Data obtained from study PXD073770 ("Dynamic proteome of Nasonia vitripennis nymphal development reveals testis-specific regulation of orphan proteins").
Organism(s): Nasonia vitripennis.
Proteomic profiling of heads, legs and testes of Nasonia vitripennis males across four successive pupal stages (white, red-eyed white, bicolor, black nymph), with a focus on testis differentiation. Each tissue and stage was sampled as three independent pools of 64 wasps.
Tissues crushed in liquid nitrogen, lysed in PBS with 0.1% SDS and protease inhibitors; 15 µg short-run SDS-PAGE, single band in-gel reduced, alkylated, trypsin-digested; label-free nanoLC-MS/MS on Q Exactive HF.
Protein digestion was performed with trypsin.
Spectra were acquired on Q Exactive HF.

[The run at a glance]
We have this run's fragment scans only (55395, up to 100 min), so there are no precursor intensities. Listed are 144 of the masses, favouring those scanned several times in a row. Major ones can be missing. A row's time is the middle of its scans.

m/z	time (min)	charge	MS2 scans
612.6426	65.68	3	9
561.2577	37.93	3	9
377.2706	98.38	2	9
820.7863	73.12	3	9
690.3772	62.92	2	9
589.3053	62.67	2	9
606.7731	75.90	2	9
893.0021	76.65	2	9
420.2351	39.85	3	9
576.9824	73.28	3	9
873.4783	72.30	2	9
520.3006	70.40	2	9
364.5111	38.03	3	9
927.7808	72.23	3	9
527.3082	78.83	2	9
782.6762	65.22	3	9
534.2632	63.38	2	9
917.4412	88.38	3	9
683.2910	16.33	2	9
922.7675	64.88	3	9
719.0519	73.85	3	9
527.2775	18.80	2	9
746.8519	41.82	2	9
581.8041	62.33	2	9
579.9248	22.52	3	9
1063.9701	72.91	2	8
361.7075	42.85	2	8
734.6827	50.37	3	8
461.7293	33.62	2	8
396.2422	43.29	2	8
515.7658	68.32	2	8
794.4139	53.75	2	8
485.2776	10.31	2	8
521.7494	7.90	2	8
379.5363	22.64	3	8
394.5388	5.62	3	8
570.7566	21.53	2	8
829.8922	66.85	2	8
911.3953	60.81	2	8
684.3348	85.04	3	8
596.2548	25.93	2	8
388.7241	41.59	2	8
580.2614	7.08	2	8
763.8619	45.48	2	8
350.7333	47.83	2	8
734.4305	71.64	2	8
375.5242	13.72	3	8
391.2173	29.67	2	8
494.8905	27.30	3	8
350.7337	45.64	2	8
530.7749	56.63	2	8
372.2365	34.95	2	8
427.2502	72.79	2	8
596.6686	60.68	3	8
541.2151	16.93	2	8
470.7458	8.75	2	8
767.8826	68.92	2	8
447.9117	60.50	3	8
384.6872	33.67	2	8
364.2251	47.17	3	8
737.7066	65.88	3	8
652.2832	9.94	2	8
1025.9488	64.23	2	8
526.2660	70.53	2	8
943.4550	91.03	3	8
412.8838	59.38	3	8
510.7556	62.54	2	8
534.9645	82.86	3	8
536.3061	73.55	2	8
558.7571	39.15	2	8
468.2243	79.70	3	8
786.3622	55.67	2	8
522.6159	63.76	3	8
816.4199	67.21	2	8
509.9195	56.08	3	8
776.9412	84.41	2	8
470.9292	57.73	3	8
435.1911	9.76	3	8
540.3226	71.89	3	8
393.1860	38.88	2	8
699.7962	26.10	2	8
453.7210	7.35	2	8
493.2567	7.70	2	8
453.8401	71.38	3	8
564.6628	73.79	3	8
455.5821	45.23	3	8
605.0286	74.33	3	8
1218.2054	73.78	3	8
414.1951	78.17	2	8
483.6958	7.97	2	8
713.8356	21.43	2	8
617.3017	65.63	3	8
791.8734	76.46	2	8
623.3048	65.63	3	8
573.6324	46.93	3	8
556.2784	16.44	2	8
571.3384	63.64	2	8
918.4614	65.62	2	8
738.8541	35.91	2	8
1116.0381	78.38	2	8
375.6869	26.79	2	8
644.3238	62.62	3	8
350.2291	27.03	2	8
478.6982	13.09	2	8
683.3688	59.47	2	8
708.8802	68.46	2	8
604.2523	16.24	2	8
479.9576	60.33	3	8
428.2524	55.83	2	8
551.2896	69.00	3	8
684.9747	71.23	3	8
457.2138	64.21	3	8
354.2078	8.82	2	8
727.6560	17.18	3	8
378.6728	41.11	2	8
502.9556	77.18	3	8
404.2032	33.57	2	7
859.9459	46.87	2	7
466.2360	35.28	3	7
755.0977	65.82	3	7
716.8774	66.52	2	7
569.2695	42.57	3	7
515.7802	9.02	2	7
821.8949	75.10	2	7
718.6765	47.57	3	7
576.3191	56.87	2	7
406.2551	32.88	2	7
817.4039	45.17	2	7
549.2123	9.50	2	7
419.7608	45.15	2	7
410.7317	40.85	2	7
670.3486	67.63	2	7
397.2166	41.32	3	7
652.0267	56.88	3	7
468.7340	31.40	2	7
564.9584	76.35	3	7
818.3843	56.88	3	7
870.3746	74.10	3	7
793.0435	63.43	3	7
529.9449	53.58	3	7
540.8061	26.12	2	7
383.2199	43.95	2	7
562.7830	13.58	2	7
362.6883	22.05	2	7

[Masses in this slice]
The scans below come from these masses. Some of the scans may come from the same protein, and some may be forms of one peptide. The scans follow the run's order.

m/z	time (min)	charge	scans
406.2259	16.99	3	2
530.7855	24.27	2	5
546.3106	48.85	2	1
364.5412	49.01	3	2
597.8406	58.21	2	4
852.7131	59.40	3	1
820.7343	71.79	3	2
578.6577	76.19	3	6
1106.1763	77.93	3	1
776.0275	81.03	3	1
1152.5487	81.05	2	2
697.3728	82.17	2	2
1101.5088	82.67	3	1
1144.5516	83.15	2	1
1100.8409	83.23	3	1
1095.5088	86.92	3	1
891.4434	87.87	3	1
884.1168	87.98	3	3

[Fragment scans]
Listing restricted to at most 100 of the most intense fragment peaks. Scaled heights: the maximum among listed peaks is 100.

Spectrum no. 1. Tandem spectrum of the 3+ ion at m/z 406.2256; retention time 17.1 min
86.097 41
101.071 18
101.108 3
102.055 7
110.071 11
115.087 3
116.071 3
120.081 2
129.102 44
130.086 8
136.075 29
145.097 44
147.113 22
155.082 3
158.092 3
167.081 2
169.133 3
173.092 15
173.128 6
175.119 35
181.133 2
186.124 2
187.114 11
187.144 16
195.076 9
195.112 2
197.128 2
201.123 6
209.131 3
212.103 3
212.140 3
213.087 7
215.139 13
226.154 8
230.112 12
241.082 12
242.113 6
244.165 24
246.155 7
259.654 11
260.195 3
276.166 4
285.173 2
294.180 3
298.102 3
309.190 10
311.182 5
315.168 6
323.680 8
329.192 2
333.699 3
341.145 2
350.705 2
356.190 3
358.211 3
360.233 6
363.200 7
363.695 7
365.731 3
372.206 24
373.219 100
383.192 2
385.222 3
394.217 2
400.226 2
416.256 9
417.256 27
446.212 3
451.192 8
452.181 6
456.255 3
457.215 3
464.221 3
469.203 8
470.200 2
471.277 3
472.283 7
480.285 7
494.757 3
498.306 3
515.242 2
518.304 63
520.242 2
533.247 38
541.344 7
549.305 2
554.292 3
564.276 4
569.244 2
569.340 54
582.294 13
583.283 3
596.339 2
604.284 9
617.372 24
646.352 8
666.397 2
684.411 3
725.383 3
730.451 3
Peaks accounted for: imm(L/I) = 86.10; a1 = 101.07; imm(K) = 101.11; imm(E) = 102.06; y1-NH3 = 158.09; y1 = 175.12; y4++ = 209.13; a2 = 230.11; b2-NH3 = 241.08; y5++ = 259.65; b3-NH3 = 298.10; y6++ = 309.19; internal VTGG = 315.17; y3 = 360.23; y7++ = 365.73; precursor-H2O+++ = 400.23; y8++ = 416.26; y4 = 417.26; b5-H2O = 469.20; y10-H2O++ = 471.28; y10++ = 480.29; y5 = 518.30; y6 = 617.37; y7 = 730.45
Hits: {"QEGATLVTGGKR": 0.99}
Likely interfering peptide: KKYEPPVPTR/3 at m/z 405.57, with y2 = 276.17; y3 = 373.22; b4 = 549.31; y5 = 569.34; b5 = 646.35; y6 = 666.40

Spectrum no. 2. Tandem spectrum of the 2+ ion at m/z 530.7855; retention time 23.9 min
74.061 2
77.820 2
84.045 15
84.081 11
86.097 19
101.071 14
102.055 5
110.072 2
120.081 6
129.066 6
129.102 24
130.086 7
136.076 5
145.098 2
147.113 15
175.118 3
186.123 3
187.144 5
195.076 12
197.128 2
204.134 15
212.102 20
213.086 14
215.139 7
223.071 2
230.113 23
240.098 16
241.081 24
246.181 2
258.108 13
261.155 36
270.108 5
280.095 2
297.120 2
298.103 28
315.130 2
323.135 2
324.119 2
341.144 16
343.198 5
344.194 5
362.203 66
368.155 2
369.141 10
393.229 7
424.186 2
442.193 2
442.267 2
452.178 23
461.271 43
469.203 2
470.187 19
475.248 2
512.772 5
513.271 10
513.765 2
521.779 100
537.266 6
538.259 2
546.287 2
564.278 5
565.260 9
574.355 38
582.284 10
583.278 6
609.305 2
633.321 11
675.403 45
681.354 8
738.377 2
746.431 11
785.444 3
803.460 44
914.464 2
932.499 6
Against scan 1, the neutral mass is about 156.10 Da lighter. Shifted by that mass: that scan's y3 to 204.13 (y2 here), y4 to 261.16 (y3 here), y5 to 362.20 (y4 here), y6 to 461.27 (y5 here), y7 to 574.36 (y6 here).
Peaks accounted for: imm(T) = 74.06; imm(E-H2O) = 84.05; imm(K-NH3) = 84.08; imm(L/I) = 86.10; a1 = 101.07; imm(E) = 102.06; internal GA = 129.07; y1-H2O = 129.10; y1-NH3 = 130.09; y1 = 147.11; y2-H2O = 186.12; internal TL-CO = 187.14; internal TL-H2O = 197.13; y2 = 204.13; internal TL = 215.14; a2 = 230.11; b2-H2O = 240.10; b2-NH3 = 241.08; b2 = 258.11; y3 = 261.16; b3-H2O = 297.12; b3-NH3 = 298.10; b3 = 315.13; internal GATL = 343.20; y4-H2O = 344.19; y4 = 362.20; b4-H2O = 368.16; b4-NH3 = 369.14; y9-H2O++ = 393.23; y5 = 461.27; b5-H2O = 469.20; b5-NH3 = 470.19; precursor-H2O++ = 521.78; y6 = 574.36; b6-H2O = 582.28; y7 = 675.40; b7-H2O = 681.35; y9-H2O = 785.44; y9 = 803.46; b10 = 914.46; y10 = 932.50
Hits: {"QEGATLVTGGK": 0.99}

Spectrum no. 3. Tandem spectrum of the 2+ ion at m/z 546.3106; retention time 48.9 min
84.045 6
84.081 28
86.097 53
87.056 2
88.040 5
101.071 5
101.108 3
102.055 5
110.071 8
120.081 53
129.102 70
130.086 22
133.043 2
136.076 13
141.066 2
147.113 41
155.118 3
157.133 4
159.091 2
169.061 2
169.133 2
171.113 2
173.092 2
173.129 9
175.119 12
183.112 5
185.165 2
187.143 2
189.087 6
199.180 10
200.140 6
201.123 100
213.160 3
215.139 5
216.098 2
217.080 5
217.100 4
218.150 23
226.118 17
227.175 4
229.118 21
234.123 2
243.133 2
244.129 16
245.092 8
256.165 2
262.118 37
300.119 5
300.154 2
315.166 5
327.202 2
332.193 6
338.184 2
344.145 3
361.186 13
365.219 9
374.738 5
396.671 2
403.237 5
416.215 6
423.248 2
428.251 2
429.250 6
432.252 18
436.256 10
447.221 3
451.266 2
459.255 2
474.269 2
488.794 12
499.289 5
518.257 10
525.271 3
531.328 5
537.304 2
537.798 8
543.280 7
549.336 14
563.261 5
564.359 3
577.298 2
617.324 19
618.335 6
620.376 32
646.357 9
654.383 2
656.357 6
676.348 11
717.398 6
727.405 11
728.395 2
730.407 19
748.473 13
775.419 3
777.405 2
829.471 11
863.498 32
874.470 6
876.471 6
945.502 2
Peaks accounted for: imm(K-NH3) = 84.08; imm(L/I) = 86.10; a1 = 88.04; imm(K) = 101.11; imm(F) = 120.08; y1-H2O = 129.10; y1-NH3 = 130.09; y1 = 147.11; y2-H2O = 200.14; a2 = 201.12; y2 = 218.15; b2 = 229.12; internal DK = 244.13; internal ALA = 256.17; internal DKA = 315.17; b3 = 344.15; y3 = 365.22; y7++ = 374.74; internal ALAF = 403.24; y8-H2O++ = 423.25; internal IDKA = 428.25; y8++ = 432.25; y4 = 436.26; y9++ = 488.79; b5-H2O = 525.27; precursor-H2O++ = 537.30; precursor-NH3++ = 537.80; b5 = 543.28; y5 = 549.34; y6 = 620.38; b6 = 656.36; b7 = 727.41; y7 = 748.47; y8 = 863.50; b8 = 874.47; b9 = 945.50
Hits: {"DIDKALAFAK": 0.99}
Likely interfering peptide: FNVLVADNAK/2 at m/z 545.80, with b2 = 262.12; y3 = 332.19; b3 = 361.19; y4 = 447.22; b4 = 474.27; y5 = 518.26; y6 = 617.32; y7 = 730.41; y8 = 829.47

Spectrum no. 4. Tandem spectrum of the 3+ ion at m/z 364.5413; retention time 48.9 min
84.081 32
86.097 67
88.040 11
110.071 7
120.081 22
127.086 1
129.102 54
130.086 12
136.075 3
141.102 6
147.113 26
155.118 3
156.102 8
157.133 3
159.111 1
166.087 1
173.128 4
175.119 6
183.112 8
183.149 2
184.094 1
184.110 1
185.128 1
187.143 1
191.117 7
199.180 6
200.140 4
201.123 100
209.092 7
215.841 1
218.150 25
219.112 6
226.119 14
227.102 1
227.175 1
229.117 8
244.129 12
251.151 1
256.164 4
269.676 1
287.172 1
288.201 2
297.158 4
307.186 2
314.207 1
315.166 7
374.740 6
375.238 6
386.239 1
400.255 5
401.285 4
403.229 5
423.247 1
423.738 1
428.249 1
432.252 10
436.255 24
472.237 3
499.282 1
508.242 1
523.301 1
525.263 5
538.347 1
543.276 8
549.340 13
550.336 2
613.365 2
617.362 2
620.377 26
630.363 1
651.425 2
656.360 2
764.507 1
The same neutral mass as scan 3, in a different charge state and at about the same time. Recurring here: scan 3's b6, y1, y2, y4, y5, y6, y7++ and y8++.
Peaks accounted for: imm(K-NH3) = 84.08; imm(L/I) = 86.10; a1 = 88.04; imm(F) = 120.08; y1-H2O = 129.10; y1-NH3 = 130.09; y1 = 147.11; internal AL-CO = 157.13; y3++ = 183.11; internal AL = 185.13; internal AF-CO = 191.12; y2-H2O = 200.14; a2 = 201.12; y2 = 218.15; internal AF = 219.11; b2 = 229.12; internal DK = 244.13; internal ALA = 256.16; internal DKA = 315.17; y7++ = 374.74; y8-H2O++ = 423.25; y8-NH3++ = 423.74; internal IDKA = 428.25; y8++ = 432.25; y4 = 436.26; b4 = 472.24; b5-H2O = 525.26; b5 = 543.28; y5 = 549.34; y6 = 620.38; b6 = 656.36
Hits: {"DIDKALAFAK": 0.99}

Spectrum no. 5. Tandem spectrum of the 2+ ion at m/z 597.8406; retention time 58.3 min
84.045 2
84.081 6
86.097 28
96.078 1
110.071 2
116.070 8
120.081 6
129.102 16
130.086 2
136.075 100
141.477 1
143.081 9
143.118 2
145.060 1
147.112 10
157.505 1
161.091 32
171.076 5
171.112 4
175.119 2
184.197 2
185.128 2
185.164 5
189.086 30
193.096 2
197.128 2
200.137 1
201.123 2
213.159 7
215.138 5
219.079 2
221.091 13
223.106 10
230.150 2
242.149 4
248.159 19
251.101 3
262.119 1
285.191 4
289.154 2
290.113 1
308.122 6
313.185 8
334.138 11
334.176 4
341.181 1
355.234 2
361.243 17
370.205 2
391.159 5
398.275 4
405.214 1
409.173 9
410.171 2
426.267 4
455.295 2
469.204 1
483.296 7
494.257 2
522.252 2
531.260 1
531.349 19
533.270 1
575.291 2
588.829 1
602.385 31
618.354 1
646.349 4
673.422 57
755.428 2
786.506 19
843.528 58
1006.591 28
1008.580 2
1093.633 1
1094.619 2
Peaks accounted for: imm(K-NH3) = 84.08; imm(L/I) = 86.10; y1-H2O = 129.10; y1-NH3 = 130.09; imm(Y) = 136.08; internal AA = 143.08; internal GL-CO = 143.12; y1 = 147.11; a2 = 161.09; b2-H2O = 171.08; internal GL = 171.11; internal LA = 185.13; b2 = 189.09; internal YG-CO = 193.10; internal IT-H2O = 197.13; internal IT = 215.14; internal YG = 221.09; internal SY-CO = 223.11; y2-H2O = 230.15; internal GLA = 242.15; y2 = 248.16; internal SY = 251.10; internal SYG-H2O = 290.11; internal SYG = 308.12; internal GLAA = 313.19; b3-H2O = 334.14; internal YGL = 334.18; internal AGII = 355.23; y3 = 361.24; b4-H2O = 391.16; internal YGLA = 405.21; b4 = 409.17; a5 = 494.26; b5 = 522.25; y5 = 531.35; precursor-H2O++ = 588.83; y6 = 602.39; y7 = 673.42; y8 = 786.51; y9 = 843.53; y10 = 1006.59
Hits: {"TSYGLAAGIITK": 0.99}

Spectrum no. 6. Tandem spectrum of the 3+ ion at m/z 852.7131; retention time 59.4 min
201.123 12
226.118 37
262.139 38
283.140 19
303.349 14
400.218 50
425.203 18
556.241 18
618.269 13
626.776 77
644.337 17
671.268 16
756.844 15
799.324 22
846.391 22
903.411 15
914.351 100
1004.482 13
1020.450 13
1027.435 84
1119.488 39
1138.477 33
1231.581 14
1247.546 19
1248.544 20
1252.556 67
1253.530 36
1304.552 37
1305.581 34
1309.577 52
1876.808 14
Peaks accounted for: internal PQ = 226.12; y2 = 262.14; internal QGP = 283.14; b4 = 400.22; y3 = 425.20; y4 = 556.24; y10-NH3++ = 618.27; y10++ = 626.78; b6 = 644.34; y5 = 671.27; y6 = 799.32; b8 = 846.39; b9 = 903.41; y7 = 914.35; y8 = 1027.44; b11 = 1119.49; y9-NH3 = 1138.48; b12 = 1247.55; b12 isotope = 1248.54; y10 = 1252.56; y11 = 1309.58
Hits: {"KVGDPFSDGTDQGPQIDQDMYDK": 0.99}

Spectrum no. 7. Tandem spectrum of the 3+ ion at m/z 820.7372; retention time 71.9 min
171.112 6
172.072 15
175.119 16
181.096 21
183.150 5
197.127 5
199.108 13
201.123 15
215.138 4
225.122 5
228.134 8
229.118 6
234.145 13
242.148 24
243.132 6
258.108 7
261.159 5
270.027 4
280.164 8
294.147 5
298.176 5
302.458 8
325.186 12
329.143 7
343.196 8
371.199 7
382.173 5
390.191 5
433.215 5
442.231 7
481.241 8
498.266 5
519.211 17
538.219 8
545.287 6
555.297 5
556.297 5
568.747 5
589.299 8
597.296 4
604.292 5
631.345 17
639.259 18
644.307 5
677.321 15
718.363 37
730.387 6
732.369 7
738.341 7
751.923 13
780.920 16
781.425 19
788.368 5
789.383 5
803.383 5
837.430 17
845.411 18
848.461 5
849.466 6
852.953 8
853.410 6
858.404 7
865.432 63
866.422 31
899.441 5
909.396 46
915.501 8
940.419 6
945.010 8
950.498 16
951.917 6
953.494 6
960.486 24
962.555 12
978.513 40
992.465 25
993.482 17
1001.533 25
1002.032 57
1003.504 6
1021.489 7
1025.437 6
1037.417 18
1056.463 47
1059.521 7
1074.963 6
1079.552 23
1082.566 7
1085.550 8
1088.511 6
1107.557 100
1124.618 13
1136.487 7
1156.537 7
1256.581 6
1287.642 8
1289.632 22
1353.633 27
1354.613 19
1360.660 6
Peaks accounted for: internal PTV-H2O = 280.16; y2 = 294.15; internal PTV = 298.18; b8++ = 433.22; internal GYFI = 481.24; y4 = 538.22; b6 = 555.30; y5 = 639.26; y12++ = 677.32; b7 = 718.36; y14-H2O++ = 789.38; a8 = 837.43; b16-NH3++ = 853.41; b8 = 865.43; y8 = 909.40; b9 = 978.51; y9-CH4SO = 992.47; y9 = 1056.46; b10 = 1107.56; y11 = 1256.58; b12-H2O = 1287.64; y12-CH4SO = 1289.63; y12 = 1353.63
Hits: {"RVGNAGYFIEPTVFGNVTDEM(+15.99)K": 0.99}

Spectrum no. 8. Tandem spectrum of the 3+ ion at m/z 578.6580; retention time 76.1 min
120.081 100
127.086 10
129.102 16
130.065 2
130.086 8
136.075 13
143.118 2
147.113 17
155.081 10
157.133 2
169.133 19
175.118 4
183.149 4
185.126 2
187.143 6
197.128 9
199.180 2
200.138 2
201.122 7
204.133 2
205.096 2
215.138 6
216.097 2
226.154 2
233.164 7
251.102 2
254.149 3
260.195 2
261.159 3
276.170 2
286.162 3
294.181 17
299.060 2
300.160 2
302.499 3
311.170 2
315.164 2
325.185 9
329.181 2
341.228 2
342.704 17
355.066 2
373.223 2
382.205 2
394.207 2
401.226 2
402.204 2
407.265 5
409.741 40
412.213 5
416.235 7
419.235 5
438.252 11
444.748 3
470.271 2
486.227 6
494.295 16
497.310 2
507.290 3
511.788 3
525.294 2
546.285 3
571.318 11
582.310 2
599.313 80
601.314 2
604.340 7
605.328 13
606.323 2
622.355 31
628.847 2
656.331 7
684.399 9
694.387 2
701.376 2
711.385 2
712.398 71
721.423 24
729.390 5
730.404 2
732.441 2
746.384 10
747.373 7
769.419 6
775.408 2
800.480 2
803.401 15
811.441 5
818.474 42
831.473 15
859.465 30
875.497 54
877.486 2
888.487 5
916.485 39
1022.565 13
Peaks accounted for: imm(F) = 120.08; internal GP-CO = 127.09; y1-H2O = 129.10; y1-NH3 = 130.09; y1 = 147.11; internal GP = 155.08; a2 = 157.13; internal PV-CO = 169.13; b2 = 185.13; internal PV = 197.13; internal SI = 201.12; y3++ = 204.13; internal FG = 205.10; internal QS = 216.10; internal IF-CO = 233.16; internal GPV = 254.15; internal IF = 261.16; y2-H2O = 276.17; y2 = 294.18; b5++ = 300.16; internal QSI-H2O = 311.17; internal VQS = 315.16; internal PVQ = 325.19; internal QSI = 329.18; b3 = 341.23; internal GPVQ = 382.21; y7-NH3++ = 401.23; y3 = 407.27; y7++ = 409.74; y8++ = 438.25; b4 = 470.27; internal AREE = 486.23; y4 = 494.30; y9++ = 511.79; a5 = 571.32; b5 = 599.31; y5-H2O = 604.34; y5-NH3 = 605.33; y5 = 622.36; a6 = 684.40; b6-H2O = 694.39; b6 = 712.40; y6 = 721.42; y7 = 818.47; a7 = 831.47; b7 = 859.47; y8 = 875.50; a8 = 888.49; b8 = 916.49; y9 = 1022.57
Hits: {"IAREEIFGPVQSIFK": 0.99}

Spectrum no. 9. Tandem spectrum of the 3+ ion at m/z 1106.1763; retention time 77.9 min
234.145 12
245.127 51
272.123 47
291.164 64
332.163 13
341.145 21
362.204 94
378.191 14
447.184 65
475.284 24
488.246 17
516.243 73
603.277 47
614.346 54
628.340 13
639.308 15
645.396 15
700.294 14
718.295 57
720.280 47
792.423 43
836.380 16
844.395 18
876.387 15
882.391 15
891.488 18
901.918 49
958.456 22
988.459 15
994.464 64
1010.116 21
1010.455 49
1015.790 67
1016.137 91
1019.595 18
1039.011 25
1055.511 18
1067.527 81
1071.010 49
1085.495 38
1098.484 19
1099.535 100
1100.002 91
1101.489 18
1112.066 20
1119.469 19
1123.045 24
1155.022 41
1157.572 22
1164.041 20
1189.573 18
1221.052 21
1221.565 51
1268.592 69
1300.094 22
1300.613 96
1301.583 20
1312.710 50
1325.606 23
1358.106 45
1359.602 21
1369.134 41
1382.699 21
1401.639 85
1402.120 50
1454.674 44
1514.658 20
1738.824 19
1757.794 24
Peaks accounted for: b3 = 272.12; y3 = 291.16; y4 = 362.20; internal DPFS = 447.18; y5 = 475.28; a5 = 488.25; b5 = 516.24; b6 = 603.28; y7 = 645.40; b7-H2O = 700.29; b7 = 718.30; y8 = 792.42; y15++ = 844.40; b9 = 876.39; y9 = 891.49; y16++ = 901.92; y17++ = 958.46; y28+++ = 1015.79; y10 = 1019.60; y19-CH4SO++ = 1039.01; y20-CH4SO++ = 1067.53; y19++ = 1071.01; y20++ = 1099.54; b11 = 1119.47; y21-NH3++ = 1155.02; y22++ = 1221.05; y22++ isotope = 1221.57; y24++ = 1300.09; b15 = 1514.66; y16-CH4SO = 1738.82; b17 = 1757.79
Hits: {"VGDPFSDGTDQGPQIDQDM(+15.99)YDKVM(+15.99)GLIASGK": 0.99}

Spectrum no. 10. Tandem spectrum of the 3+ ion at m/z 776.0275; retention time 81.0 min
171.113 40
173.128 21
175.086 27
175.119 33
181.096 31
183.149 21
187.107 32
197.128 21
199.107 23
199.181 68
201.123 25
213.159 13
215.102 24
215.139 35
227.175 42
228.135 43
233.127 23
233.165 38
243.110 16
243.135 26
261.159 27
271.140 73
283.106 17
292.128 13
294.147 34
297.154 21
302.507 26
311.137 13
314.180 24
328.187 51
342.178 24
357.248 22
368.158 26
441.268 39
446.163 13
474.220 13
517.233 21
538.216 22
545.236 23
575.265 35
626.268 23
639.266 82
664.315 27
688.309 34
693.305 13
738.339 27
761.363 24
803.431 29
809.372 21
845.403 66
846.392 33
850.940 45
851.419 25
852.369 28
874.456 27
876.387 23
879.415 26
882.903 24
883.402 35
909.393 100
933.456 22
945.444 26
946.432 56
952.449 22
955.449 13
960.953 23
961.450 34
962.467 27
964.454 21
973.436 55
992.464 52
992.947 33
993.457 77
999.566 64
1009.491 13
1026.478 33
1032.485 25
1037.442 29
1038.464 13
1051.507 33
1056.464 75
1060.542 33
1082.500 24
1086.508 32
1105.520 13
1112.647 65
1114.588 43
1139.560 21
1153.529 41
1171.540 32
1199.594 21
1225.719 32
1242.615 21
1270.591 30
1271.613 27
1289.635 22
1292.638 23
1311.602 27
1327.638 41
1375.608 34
Against scan 7, the neutral mass is about 134.13 Da lighter. Shared peaks include that scan's y2, y4, y5, y8 and y9. Shifted by that mass: that scan's b10 to 973.44 (b9 here).
Peaks accounted for: internal GNA = 243.11; b3 = 271.14; internal AGY = 292.13; y2 = 294.15; a4 = 314.18; b4 = 342.18; internal GYF = 368.16; y4-CH4SO = 474.22; y4 = 538.22; b6-NH3 = 545.24; y5-CH4SO = 575.27; y5 = 639.27; y6 = 738.34; y14++ = 809.37; y8-CH4SO = 845.40; y7 = 852.37; y15++ = 882.90; y15++ isotope = 883.40; y8 = 909.39; a9 = 945.44; y16-H2O++ = 955.45; y17-CH4SO++ = 960.95; y17-CH4SO++ isotope = 961.45; y16++ = 964.45; b9 = 973.44; y9-CH4SO = 992.46; y17++ = 992.95; y17++ isotope = 993.46; y9-H2O = 1038.46; y9 = 1056.46; b11-H2O = 1153.53; b11 = 1171.54; a12 = 1242.62; b12 = 1270.59; y12-CH4SO = 1289.64
Hits: {"VGNAGYFIEPTVFGNVTDEM(+15.99)K with a sodium ion in place of a proton (+21.982 Da) (unlocalised)": 0.90}

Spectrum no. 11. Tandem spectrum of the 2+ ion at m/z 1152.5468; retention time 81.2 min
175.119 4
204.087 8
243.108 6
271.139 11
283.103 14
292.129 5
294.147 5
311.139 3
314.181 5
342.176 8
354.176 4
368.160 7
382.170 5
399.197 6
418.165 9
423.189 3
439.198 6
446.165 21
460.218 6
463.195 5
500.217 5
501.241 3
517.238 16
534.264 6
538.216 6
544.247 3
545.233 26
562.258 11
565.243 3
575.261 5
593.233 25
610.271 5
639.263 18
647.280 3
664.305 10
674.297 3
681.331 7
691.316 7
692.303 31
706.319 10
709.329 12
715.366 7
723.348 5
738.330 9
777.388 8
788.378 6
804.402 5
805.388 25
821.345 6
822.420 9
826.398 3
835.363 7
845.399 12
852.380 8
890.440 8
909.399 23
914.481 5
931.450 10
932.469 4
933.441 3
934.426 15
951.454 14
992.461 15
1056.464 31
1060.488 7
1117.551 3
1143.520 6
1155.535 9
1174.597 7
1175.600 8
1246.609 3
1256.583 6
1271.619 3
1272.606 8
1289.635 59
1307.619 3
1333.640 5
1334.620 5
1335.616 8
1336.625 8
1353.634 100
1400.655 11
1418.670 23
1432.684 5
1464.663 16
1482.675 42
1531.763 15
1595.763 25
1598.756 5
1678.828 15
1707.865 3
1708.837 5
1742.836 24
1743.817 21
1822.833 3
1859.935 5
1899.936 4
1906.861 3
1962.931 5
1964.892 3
Relative to scan 10, this peptide measures about 21.98 Da lighter. The peaks in common include scan 10's b4, y2, y4, y5, y6, y7, y8 and y9. Shifted by that mass: scan 10's b9 to 951.45.
Peaks accounted for: internal GNA = 243.11; b3 = 271.14; internal AGY = 292.13; y2 = 294.15; internal YF = 311.14; a4 = 314.18; b4 = 342.18; internal GYF = 368.16; b5-NH3 = 382.17; b5 = 399.20; y3 = 423.19; internal AGYF = 439.20; a6 = 534.26; y4 = 538.22; b6-H2O = 544.25; b6-NH3 = 545.23; b6 = 562.26; y5 = 639.26; a7 = 681.33; b7-H2O = 691.32; b7-NH3 = 692.30; b7 = 709.33; y6 = 738.33; y7-CH4SO = 788.38; b8-H2O = 804.40; b8-NH3 = 805.39; b8 = 822.42; y8-CH4SO = 845.40; y7 = 852.38; y8 = 909.40; b9-H2O = 933.44; b9-NH3 = 934.43; b9 = 951.45; y9-CH4SO = 992.46; y9 = 1056.46; y10 = 1155.54; y11 = 1256.58; y12-CH4SO = 1289.64; y12-H2O = 1335.62; y12-NH3 = 1336.63; y12 = 1353.63; y13-CH4SO = 1418.67; y13-H2O = 1464.66; y13 = 1482.68; y14-CH4SO = 1531.76; y14 = 1595.76; y15-CH4SO = 1678.83; y15 = 1742.84; y17 = 1962.93
Hits: {"VGNAGYFIEPTVFGNVTDEM(+15.99)K": 0.99}

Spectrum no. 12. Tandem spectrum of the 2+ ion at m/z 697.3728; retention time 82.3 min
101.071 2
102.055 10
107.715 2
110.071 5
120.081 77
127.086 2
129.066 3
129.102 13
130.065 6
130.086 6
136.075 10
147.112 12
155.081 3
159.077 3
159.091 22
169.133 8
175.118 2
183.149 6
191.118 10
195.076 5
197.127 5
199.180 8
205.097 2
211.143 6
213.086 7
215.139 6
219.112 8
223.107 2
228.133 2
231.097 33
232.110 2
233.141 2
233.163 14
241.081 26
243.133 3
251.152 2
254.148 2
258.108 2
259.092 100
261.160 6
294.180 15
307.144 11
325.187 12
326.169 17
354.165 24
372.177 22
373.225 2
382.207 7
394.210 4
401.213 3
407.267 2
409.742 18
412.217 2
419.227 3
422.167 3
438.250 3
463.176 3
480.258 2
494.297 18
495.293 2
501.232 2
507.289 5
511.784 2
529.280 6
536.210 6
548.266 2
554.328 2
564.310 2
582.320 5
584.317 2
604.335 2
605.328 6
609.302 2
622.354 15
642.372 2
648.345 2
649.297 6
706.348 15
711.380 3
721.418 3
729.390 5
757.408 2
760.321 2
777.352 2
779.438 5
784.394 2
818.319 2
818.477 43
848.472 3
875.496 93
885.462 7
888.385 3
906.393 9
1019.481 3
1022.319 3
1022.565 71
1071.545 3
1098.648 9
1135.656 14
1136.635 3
Compared with scan 8, this peptide measures about 340.22 Da lighter. Shared peaks include that scan's y5, y6, y7, y7++, y8, y8++, y9 and y9++. Shifted by that mass: that scan's b5 to 259.09 (b2 here), b6 to 372.18 (b3 here).
Peaks accounted for: imm(Q) = 101.07; a1 = 102.06; imm(F) = 120.08; internal GP-CO = 127.09; y1-H2O = 129.10; y1-NH3 = 130.09; y1 = 147.11; internal GP = 155.08; internal PV-CO = 169.13; internal PV = 197.13; internal FG = 205.10; internal EI-CO = 215.14; internal VQ = 228.13; a2 = 231.10; internal IF-CO = 233.16; b2-H2O = 241.08; internal EI = 243.13; internal GPV = 254.15; b2 = 259.09; internal IF = 261.16; y2 = 294.18; internal PVQ = 325.19; b3-H2O = 354.17; b3 = 372.18; internal GPVQ = 382.21; y3 = 407.27; y7++ = 409.74; internal PVQS = 412.22; y8++ = 438.25; y4 = 494.30; b4-H2O = 501.23; y9++ = 511.78; y5-NH3 = 605.33; y5 = 622.35; y6 = 721.42; y7 = 818.48; y8 = 875.50; y9 = 1022.57; y10 = 1135.66
Hits: {"EEIFGPVQSIFK": 0.99}

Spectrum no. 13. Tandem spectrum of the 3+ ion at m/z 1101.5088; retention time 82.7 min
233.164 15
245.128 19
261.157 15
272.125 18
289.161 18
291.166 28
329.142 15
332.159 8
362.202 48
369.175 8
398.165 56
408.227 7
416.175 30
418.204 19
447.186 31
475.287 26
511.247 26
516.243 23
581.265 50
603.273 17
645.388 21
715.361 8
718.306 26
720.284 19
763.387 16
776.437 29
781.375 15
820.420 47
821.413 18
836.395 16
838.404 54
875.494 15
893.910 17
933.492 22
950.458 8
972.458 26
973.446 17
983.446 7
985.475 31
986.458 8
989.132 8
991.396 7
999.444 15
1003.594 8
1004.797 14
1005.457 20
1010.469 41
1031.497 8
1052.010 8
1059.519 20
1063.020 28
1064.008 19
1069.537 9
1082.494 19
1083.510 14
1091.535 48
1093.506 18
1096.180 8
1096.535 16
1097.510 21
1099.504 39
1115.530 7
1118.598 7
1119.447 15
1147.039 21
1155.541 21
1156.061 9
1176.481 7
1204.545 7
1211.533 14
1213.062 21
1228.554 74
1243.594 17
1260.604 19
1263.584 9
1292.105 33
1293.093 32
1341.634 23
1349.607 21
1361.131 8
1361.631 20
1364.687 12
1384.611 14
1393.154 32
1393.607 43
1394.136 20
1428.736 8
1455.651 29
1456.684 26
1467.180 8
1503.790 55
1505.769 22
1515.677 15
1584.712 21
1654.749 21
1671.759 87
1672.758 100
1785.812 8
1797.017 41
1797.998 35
Peaks accounted for: b3 = 272.13; y3 = 291.17; internal PFS = 332.16; y4 = 362.20; b4 = 369.18; internal DQGP = 398.17; internal DPFS = 447.19; y5 = 475.29; b5 = 516.24; b6 = 603.27; y7 = 645.39; b7 = 718.31; y14-H2O++ = 763.39; y8 = 776.44; y15++ = 836.40; y9 = 875.49; y16++ = 893.91; y17++ = 950.46; b10 = 991.40; y10 = 1003.59; y28+++ = 1010.47; y19++ = 1063.02; y20++ = 1091.54; b11 = 1119.45; y21-NH3++ = 1147.04; y21++ = 1155.54; b12 = 1176.48; y22-NH3++ = 1204.55; y22++ = 1213.06; y23++ = 1263.58; y24++ = 1292.11; y25++ = 1349.61; y26-CH4SO++ = 1361.13; y26-CH4SO++ isotope = 1361.63; y26-NH3++ = 1384.61; y26++ = 1393.15; y13 = 1428.74; y15-NH3 = 1654.75
Hits: {"VGDPFSDGTDQGPQIDQDM(+15.99)YDKVMGLIASGK with an M+2 precursor": 0.99}

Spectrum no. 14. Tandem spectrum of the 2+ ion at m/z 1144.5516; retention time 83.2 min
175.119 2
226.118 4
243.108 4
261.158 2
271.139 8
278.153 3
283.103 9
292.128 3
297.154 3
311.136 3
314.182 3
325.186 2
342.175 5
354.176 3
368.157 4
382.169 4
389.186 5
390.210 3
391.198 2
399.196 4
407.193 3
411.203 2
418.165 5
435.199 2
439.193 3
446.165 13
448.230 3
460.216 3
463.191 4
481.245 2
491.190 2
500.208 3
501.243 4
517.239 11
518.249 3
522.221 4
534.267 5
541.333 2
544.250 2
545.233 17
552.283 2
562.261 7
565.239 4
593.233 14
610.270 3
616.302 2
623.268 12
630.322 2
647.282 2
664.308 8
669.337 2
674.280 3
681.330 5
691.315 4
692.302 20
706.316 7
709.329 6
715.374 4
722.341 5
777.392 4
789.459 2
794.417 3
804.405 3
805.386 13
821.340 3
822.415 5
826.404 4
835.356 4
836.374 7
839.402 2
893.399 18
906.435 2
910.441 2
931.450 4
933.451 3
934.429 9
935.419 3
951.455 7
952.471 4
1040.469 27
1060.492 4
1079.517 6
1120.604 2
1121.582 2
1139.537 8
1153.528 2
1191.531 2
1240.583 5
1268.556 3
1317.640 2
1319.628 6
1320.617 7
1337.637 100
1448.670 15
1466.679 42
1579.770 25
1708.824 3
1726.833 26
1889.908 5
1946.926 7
Relative to scan 11, the neutral mass is about 15.99 Da lighter. Recurring here: scan 11's b3, b4, b5, b6, b7, b8 and b9. Shifted by that mass: scan 11's y2 to 278.15, y3 to 407.19, y4 to 522.22, y5 to 623.27, y6 to 722.34.
Peaks accounted for: internal GNA = 243.11; internal FI = 261.16; b3 = 271.14; y2 = 278.15; internal AGY = 292.13; internal YF = 311.14; a4 = 314.18; b4 = 342.18; internal GYF = 368.16; b5-NH3 = 382.17; y3-H2O = 389.19; b5 = 399.20; y3 = 407.19; internal AGYF = 439.19; internal GYFI = 481.25; y4 = 522.22; a6 = 534.27; b6-H2O = 544.25; b6-NH3 = 545.23; b6 = 562.26; y5 = 623.27; a7 = 681.33; b7-H2O = 691.32; b7-NH3 = 692.30; b7 = 709.33; y6 = 722.34; a8 = 794.42; b8-H2O = 804.41; b8-NH3 = 805.39; b8 = 822.42; y7 = 836.37; y8 = 893.40; b9-H2O = 933.45; b9-NH3 = 934.43; b9 = 951.46; y9 = 1040.47; y10 = 1139.54; y11 = 1240.58; y12-H2O = 1319.63; y12-NH3 = 1320.62; y12 = 1337.64; y13-H2O = 1448.67; y13 = 1466.68; y14 = 1579.77; y15-H2O = 1708.82; y15 = 1726.83; y16 = 1889.91; y17 = 1946.93
Hits: {"VGNAGYFIEPTVFGNVTDEMK": 0.99}

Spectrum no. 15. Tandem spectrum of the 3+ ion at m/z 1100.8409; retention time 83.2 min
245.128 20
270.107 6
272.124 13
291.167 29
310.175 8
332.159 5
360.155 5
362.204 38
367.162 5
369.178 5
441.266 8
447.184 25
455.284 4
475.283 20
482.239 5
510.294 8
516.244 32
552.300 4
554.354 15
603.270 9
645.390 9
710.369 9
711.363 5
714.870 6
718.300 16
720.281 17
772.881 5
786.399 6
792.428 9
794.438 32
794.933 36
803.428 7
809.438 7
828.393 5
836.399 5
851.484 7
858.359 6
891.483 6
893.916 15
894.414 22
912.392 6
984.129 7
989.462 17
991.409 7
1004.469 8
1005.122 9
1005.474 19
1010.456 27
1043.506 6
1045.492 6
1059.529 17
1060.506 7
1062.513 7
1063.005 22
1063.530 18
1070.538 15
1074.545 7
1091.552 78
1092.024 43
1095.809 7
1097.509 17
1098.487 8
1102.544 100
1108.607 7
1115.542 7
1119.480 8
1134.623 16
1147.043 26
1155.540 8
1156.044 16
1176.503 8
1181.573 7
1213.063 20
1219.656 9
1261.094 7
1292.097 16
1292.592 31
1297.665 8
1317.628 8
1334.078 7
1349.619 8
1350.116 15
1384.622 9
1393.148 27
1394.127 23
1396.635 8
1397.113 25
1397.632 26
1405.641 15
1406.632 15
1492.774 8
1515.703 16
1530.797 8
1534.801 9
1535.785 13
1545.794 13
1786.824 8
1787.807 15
Compared with scan 9, this peptide measures about 16.01 Da lighter. Shared peaks include scan 9's b7, b11, y3, y4, y5, y7, y8 and y9. Moved by the same mass, divided by the ion's charge: that scan's y15++ to 836.40, y16++ to 893.92, y19++ to 1063.01, y22++ to 1213.06, y24++ to 1292.10.
Peaks accounted for: internal GDP = 270.11; b3 = 272.12; y3 = 291.17; internal PFS = 332.16; internal DPF = 360.16; y4 = 362.20; b4 = 369.18; internal DPFS = 447.18; y5 = 475.28; y10++ = 510.29; b5 = 516.24; b6 = 603.27; y7 = 645.39; y13++ = 714.87; b7 = 718.30; y8 = 792.43; y15++ = 836.40; b9-H2O = 858.36; y9 = 891.48; y16++ = 893.92; y16++ isotope = 894.41; b10 = 991.41; y18-H2O++ = 1005.47; y28+++ = 1010.46; y19++ = 1063.01; b11 = 1119.48; y11 = 1134.62; y21-NH3++ = 1147.04; y21++ = 1155.54; y21++ isotope = 1156.04; b12 = 1176.50; y22++ = 1213.06; y24++ = 1292.10; y24++ isotope = 1292.59; y12 = 1297.67; y25++ = 1349.62; y25++ isotope = 1350.12; y26-NH3++ = 1384.62; y26++ = 1393.15; y16 = 1786.82
Hits: {"VGDPFSDGTDQGPQIDQDMYDKVM(+15.99)GLIASGK": 0.99}

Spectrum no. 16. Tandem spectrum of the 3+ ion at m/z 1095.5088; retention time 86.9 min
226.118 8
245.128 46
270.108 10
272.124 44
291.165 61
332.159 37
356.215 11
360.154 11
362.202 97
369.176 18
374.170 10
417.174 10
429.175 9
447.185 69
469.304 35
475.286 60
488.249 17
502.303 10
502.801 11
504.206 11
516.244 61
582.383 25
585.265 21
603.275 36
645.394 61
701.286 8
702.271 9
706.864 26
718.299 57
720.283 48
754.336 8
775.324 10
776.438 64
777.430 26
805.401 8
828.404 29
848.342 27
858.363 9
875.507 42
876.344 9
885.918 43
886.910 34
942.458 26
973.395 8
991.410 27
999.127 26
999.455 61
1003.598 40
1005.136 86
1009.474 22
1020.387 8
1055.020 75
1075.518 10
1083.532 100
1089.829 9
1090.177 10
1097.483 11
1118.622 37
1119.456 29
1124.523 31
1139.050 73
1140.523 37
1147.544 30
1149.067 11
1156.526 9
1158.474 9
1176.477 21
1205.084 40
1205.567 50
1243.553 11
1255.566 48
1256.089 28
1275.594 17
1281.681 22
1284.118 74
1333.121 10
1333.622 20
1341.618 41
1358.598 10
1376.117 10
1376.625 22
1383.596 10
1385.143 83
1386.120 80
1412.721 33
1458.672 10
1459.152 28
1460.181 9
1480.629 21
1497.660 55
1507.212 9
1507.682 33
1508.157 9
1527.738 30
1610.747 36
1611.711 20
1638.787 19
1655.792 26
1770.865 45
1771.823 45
Relative to scan 15, this peptide measures about 16.00 Da lighter. Shared peaks include that scan's b7, b10, b11, b12, y3, y4, y5 and y7. Shifted by that mass, divided by the ion's charge: that scan's y8 to 776.44, y9 to 875.51, y10++ to 502.30, y11 to 1118.62, y12 to 1281.68.
Peaks accounted for: internal PQ = 226.12; internal PF = 245.13; internal GDP = 270.11; b3 = 272.12; y3 = 291.17; internal PFS = 332.16; internal DPF = 360.15; y4 = 362.20; b4 = 369.18; internal GDPF = 417.17; internal DPFS = 447.19; y5 = 475.29; a5 = 488.25; y10++ = 502.30; y10++ isotope = 502.80; internal PFSDG = 504.21; b5 = 516.24; b6-H2O = 585.27; b6 = 603.28; y7 = 645.39; y13++ = 706.86; b7 = 718.30; b8 = 775.32; y8 = 776.44; y15++ = 828.40; b9-H2O = 858.36; y9 = 875.51; y16++ = 885.92; y17++ = 942.46; b10-H2O = 973.40; b10 = 991.41; y10 = 1003.60; y28+++ = 1005.14; y19++ = 1055.02; y20++ = 1083.53; precursor-NH3+++ = 1089.83; y11 = 1118.62; b11 = 1119.46; y21-NH3++ = 1139.05; y21++ = 1147.54; b12-H2O = 1158.47; b12 = 1176.48; y22++ = 1205.08; y24-NH3++ = 1275.59; y12 = 1281.68; y24++ = 1284.12; y25-NH3++ = 1333.12; y25-NH3++ isotope = 1333.62; y25++ = 1341.62; y26-H2O++ = 1376.12; y26-NH3++ = 1376.63; b14-H2O = 1383.60; y26++ = 1385.14; y13 = 1412.72; y27++ = 1458.67; b28++ = 1497.66; y28++ = 1507.21; y14 = 1527.74; b16-H2O = 1611.71; y15-NH3 = 1638.79; y15 = 1655.79; y16 = 1770.87
Hits: {"VGDPFSDGTDQGPQIDQDMYDKVMGLIASGK": 0.99}

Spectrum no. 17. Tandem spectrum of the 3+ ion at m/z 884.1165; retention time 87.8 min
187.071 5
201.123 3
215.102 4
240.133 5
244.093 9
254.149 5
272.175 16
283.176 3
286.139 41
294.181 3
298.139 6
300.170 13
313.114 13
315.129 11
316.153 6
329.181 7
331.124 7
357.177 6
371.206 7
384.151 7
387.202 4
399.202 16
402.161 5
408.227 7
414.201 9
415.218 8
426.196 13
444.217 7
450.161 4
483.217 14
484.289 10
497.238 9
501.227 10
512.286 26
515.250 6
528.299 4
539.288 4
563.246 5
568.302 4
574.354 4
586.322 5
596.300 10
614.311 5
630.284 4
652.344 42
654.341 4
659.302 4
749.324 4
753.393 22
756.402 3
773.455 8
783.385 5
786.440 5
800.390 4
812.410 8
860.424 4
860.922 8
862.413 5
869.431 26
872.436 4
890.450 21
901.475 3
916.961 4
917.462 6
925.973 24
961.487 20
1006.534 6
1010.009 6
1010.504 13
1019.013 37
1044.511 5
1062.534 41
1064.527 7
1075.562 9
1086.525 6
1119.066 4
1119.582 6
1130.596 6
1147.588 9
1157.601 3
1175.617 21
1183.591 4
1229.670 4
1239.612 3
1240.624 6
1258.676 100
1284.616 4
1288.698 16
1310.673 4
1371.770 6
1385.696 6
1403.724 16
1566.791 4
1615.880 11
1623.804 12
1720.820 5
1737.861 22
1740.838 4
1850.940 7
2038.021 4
Peaks accounted for: internal DA = 187.07; internal SI = 201.12; internal VD = 215.10; internal DAG = 244.09; internal IW-CO = 272.18; b3 = 286.14; y2 = 294.18; internal IW = 300.17; a4 = 329.18; internal DAGS = 331.12; b4 = 357.18; internal SIW = 387.20; y4 = 408.23; b5 = 414.20; internal NGYD = 450.16; b6-H2O = 483.22; b6 = 501.23; a7 = 586.32; b7-H2O = 596.30; b7 = 614.31; y6 = 652.34; y7 = 753.39; b8 = 800.39; y15++ = 812.41; y16-H2O++ = 860.42; y16-NH3++ = 860.92; y16++ = 869.43; y8-H2O = 872.44; y8 = 890.45; y17-H2O++ = 916.96; y17-NH3++ = 917.46; y17++ = 925.97; y9 = 961.49; y18-H2O++ = 1010.01; y18-H2O++ isotope = 1010.50; y18++ = 1019.01; y10 = 1062.53; y19++ = 1075.56; y20++ = 1119.07; y21++ = 1147.59; y11-H2O = 1157.60; y11 = 1175.62; y23++ = 1240.62; y12 = 1288.70; y13 = 1403.72; y14 = 1566.79; y15 = 1623.80; y16-NH3 = 1720.82; y16 = 1737.86; y17 = 1850.94
Hits: {"AVDAGSIWINGYDLLTAHTPFGGFK": 0.99}

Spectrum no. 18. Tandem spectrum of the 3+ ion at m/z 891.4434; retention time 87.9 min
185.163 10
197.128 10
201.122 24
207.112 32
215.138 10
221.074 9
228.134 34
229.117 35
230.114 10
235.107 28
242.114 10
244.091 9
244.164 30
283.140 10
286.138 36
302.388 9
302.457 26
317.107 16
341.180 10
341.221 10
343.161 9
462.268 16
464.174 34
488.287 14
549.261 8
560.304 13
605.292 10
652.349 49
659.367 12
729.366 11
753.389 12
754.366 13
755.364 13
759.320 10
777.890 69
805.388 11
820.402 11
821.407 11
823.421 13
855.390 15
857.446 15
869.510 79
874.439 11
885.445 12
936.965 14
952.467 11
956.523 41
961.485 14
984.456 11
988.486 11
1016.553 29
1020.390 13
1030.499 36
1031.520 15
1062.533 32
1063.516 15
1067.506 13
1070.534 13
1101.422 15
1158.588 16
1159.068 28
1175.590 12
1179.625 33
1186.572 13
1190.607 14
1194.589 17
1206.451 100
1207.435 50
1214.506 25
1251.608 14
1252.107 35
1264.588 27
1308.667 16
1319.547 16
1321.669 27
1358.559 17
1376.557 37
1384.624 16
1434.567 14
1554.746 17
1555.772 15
Peaks accounted for: b3 = 286.14; y6 = 652.35; y7 = 753.39; precursor-H2O+++ = 885.45; y17++ = 936.97; y9 = 961.49; y10 = 1062.53; b11-NH3 = 1067.51; y21++ = 1158.59; y23++ = 1251.61; y23++ isotope = 1252.11; b13 = 1384.62
Hits: {"AVDAGSIWINGYDLLTAHTPFGGFK, carrying a sodium ion in place of a proton (+21.982 Da) at an undetermined site": 0.40}

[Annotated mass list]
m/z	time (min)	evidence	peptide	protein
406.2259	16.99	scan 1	QEGATLVTGGKR	Aldehyde dehydrogenase domain-containing protein (A0A7M7QWC3)
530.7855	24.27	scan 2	QEGATLVTGGK	Aldehyde dehydrogenase domain-containing protein (A0A7M7QWC3)
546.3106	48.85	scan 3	DIDKALAFAK	Aldehyde dehydrogenase domain-containing protein (A0A7M7QWC3)
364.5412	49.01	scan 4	DIDKALAFAK	Aldehyde dehydrogenase domain-containing protein (A0A7M7QWC3)
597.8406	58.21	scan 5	TSYGLAAGIITK	Aldehyde dehydrogenase domain-containing protein (A0A7M7QWC3)
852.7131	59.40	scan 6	KVGDPFSDGTDQGPQIDQDMYDK	Aldehyde dehydrogenase domain-containing protein (A0A7M7QWC3)
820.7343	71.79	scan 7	RVGNAGYFIEPTVFGNVTDEM(+15.99)K	Aldehyde dehydrogenase domain-containing protein (A0A7M7QWC3)
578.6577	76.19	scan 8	IAREEIFGPVQSIFK	Aldehyde dehydrogenase domain-containing protein (A0A7M7QWC3)
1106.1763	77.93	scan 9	VGDPFSDGTDQGPQIDQDM(+15.99)YDKVM(+15.99)GLIASGK	Aldehyde dehydrogenase domain-containing protein (A0A7M7QWC3)
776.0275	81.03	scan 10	VGNAGYFIEPTVFGNVTDEM(+15.99)K plus a sodium ion in place of a proton (+21.982 Da), site not determined	Aldehyde dehydrogenase domain-containing protein (A0A7M7QWC3)
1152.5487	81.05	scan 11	VGNAGYFIEPTVFGNVTDEM(+15.99)K	Aldehyde dehydrogenase domain-containing protein (A0A7M7QWC3)
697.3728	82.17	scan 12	EEIFGPVQSIFK	Aldehyde dehydrogenase domain-containing protein (A0A7M7QWC3)
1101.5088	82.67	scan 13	VGDPFSDGTDQGPQIDQDM(+15.99)YDKVMGLIASGK with an M+2 precursor	Aldehyde dehydrogenase domain-containing protein (A0A7M7QWC3)
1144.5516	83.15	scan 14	VGNAGYFIEPTVFGNVTDEMK	Aldehyde dehydrogenase domain-containing protein (A0A7M7QWC3)
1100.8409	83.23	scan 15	VGDPFSDGTDQGPQIDQDMYDKVM(+15.99)GLIASGK	Aldehyde dehydrogenase domain-containing protein (A0A7M7QWC3)
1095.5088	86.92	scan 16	VGDPFSDGTDQGPQIDQDMYDKVMGLIASGK	Aldehyde dehydrogenase domain-containing protein (A0A7M7QWC3)
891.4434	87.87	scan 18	AVDAGSIWINGYDLLTAHTPFGGFK plus a sodium ion in place of a proton (+21.982 Da), site not determined (only a guess)	Aldehyde dehydrogenase domain-containing protein (A0A7M7QWC3), if the peptide is right
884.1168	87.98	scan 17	AVDAGSIWINGYDLLTAHTPFGGFK	Aldehyde dehydrogenase domain-containing protein (A0A7M7QWC3)

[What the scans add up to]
- Scans 1, 2, 3, 4, 5, 6, 7, 8, 9, 10, 11, 12, 13, 14, 15, 16 and 17: 11 peptides of Aldehyde dehydrogenase domain-containing protein (A0A7M7QWC3). These scans cover residues 320-399 and 413-459 of its 487 residues. Scan 18 may belong here too.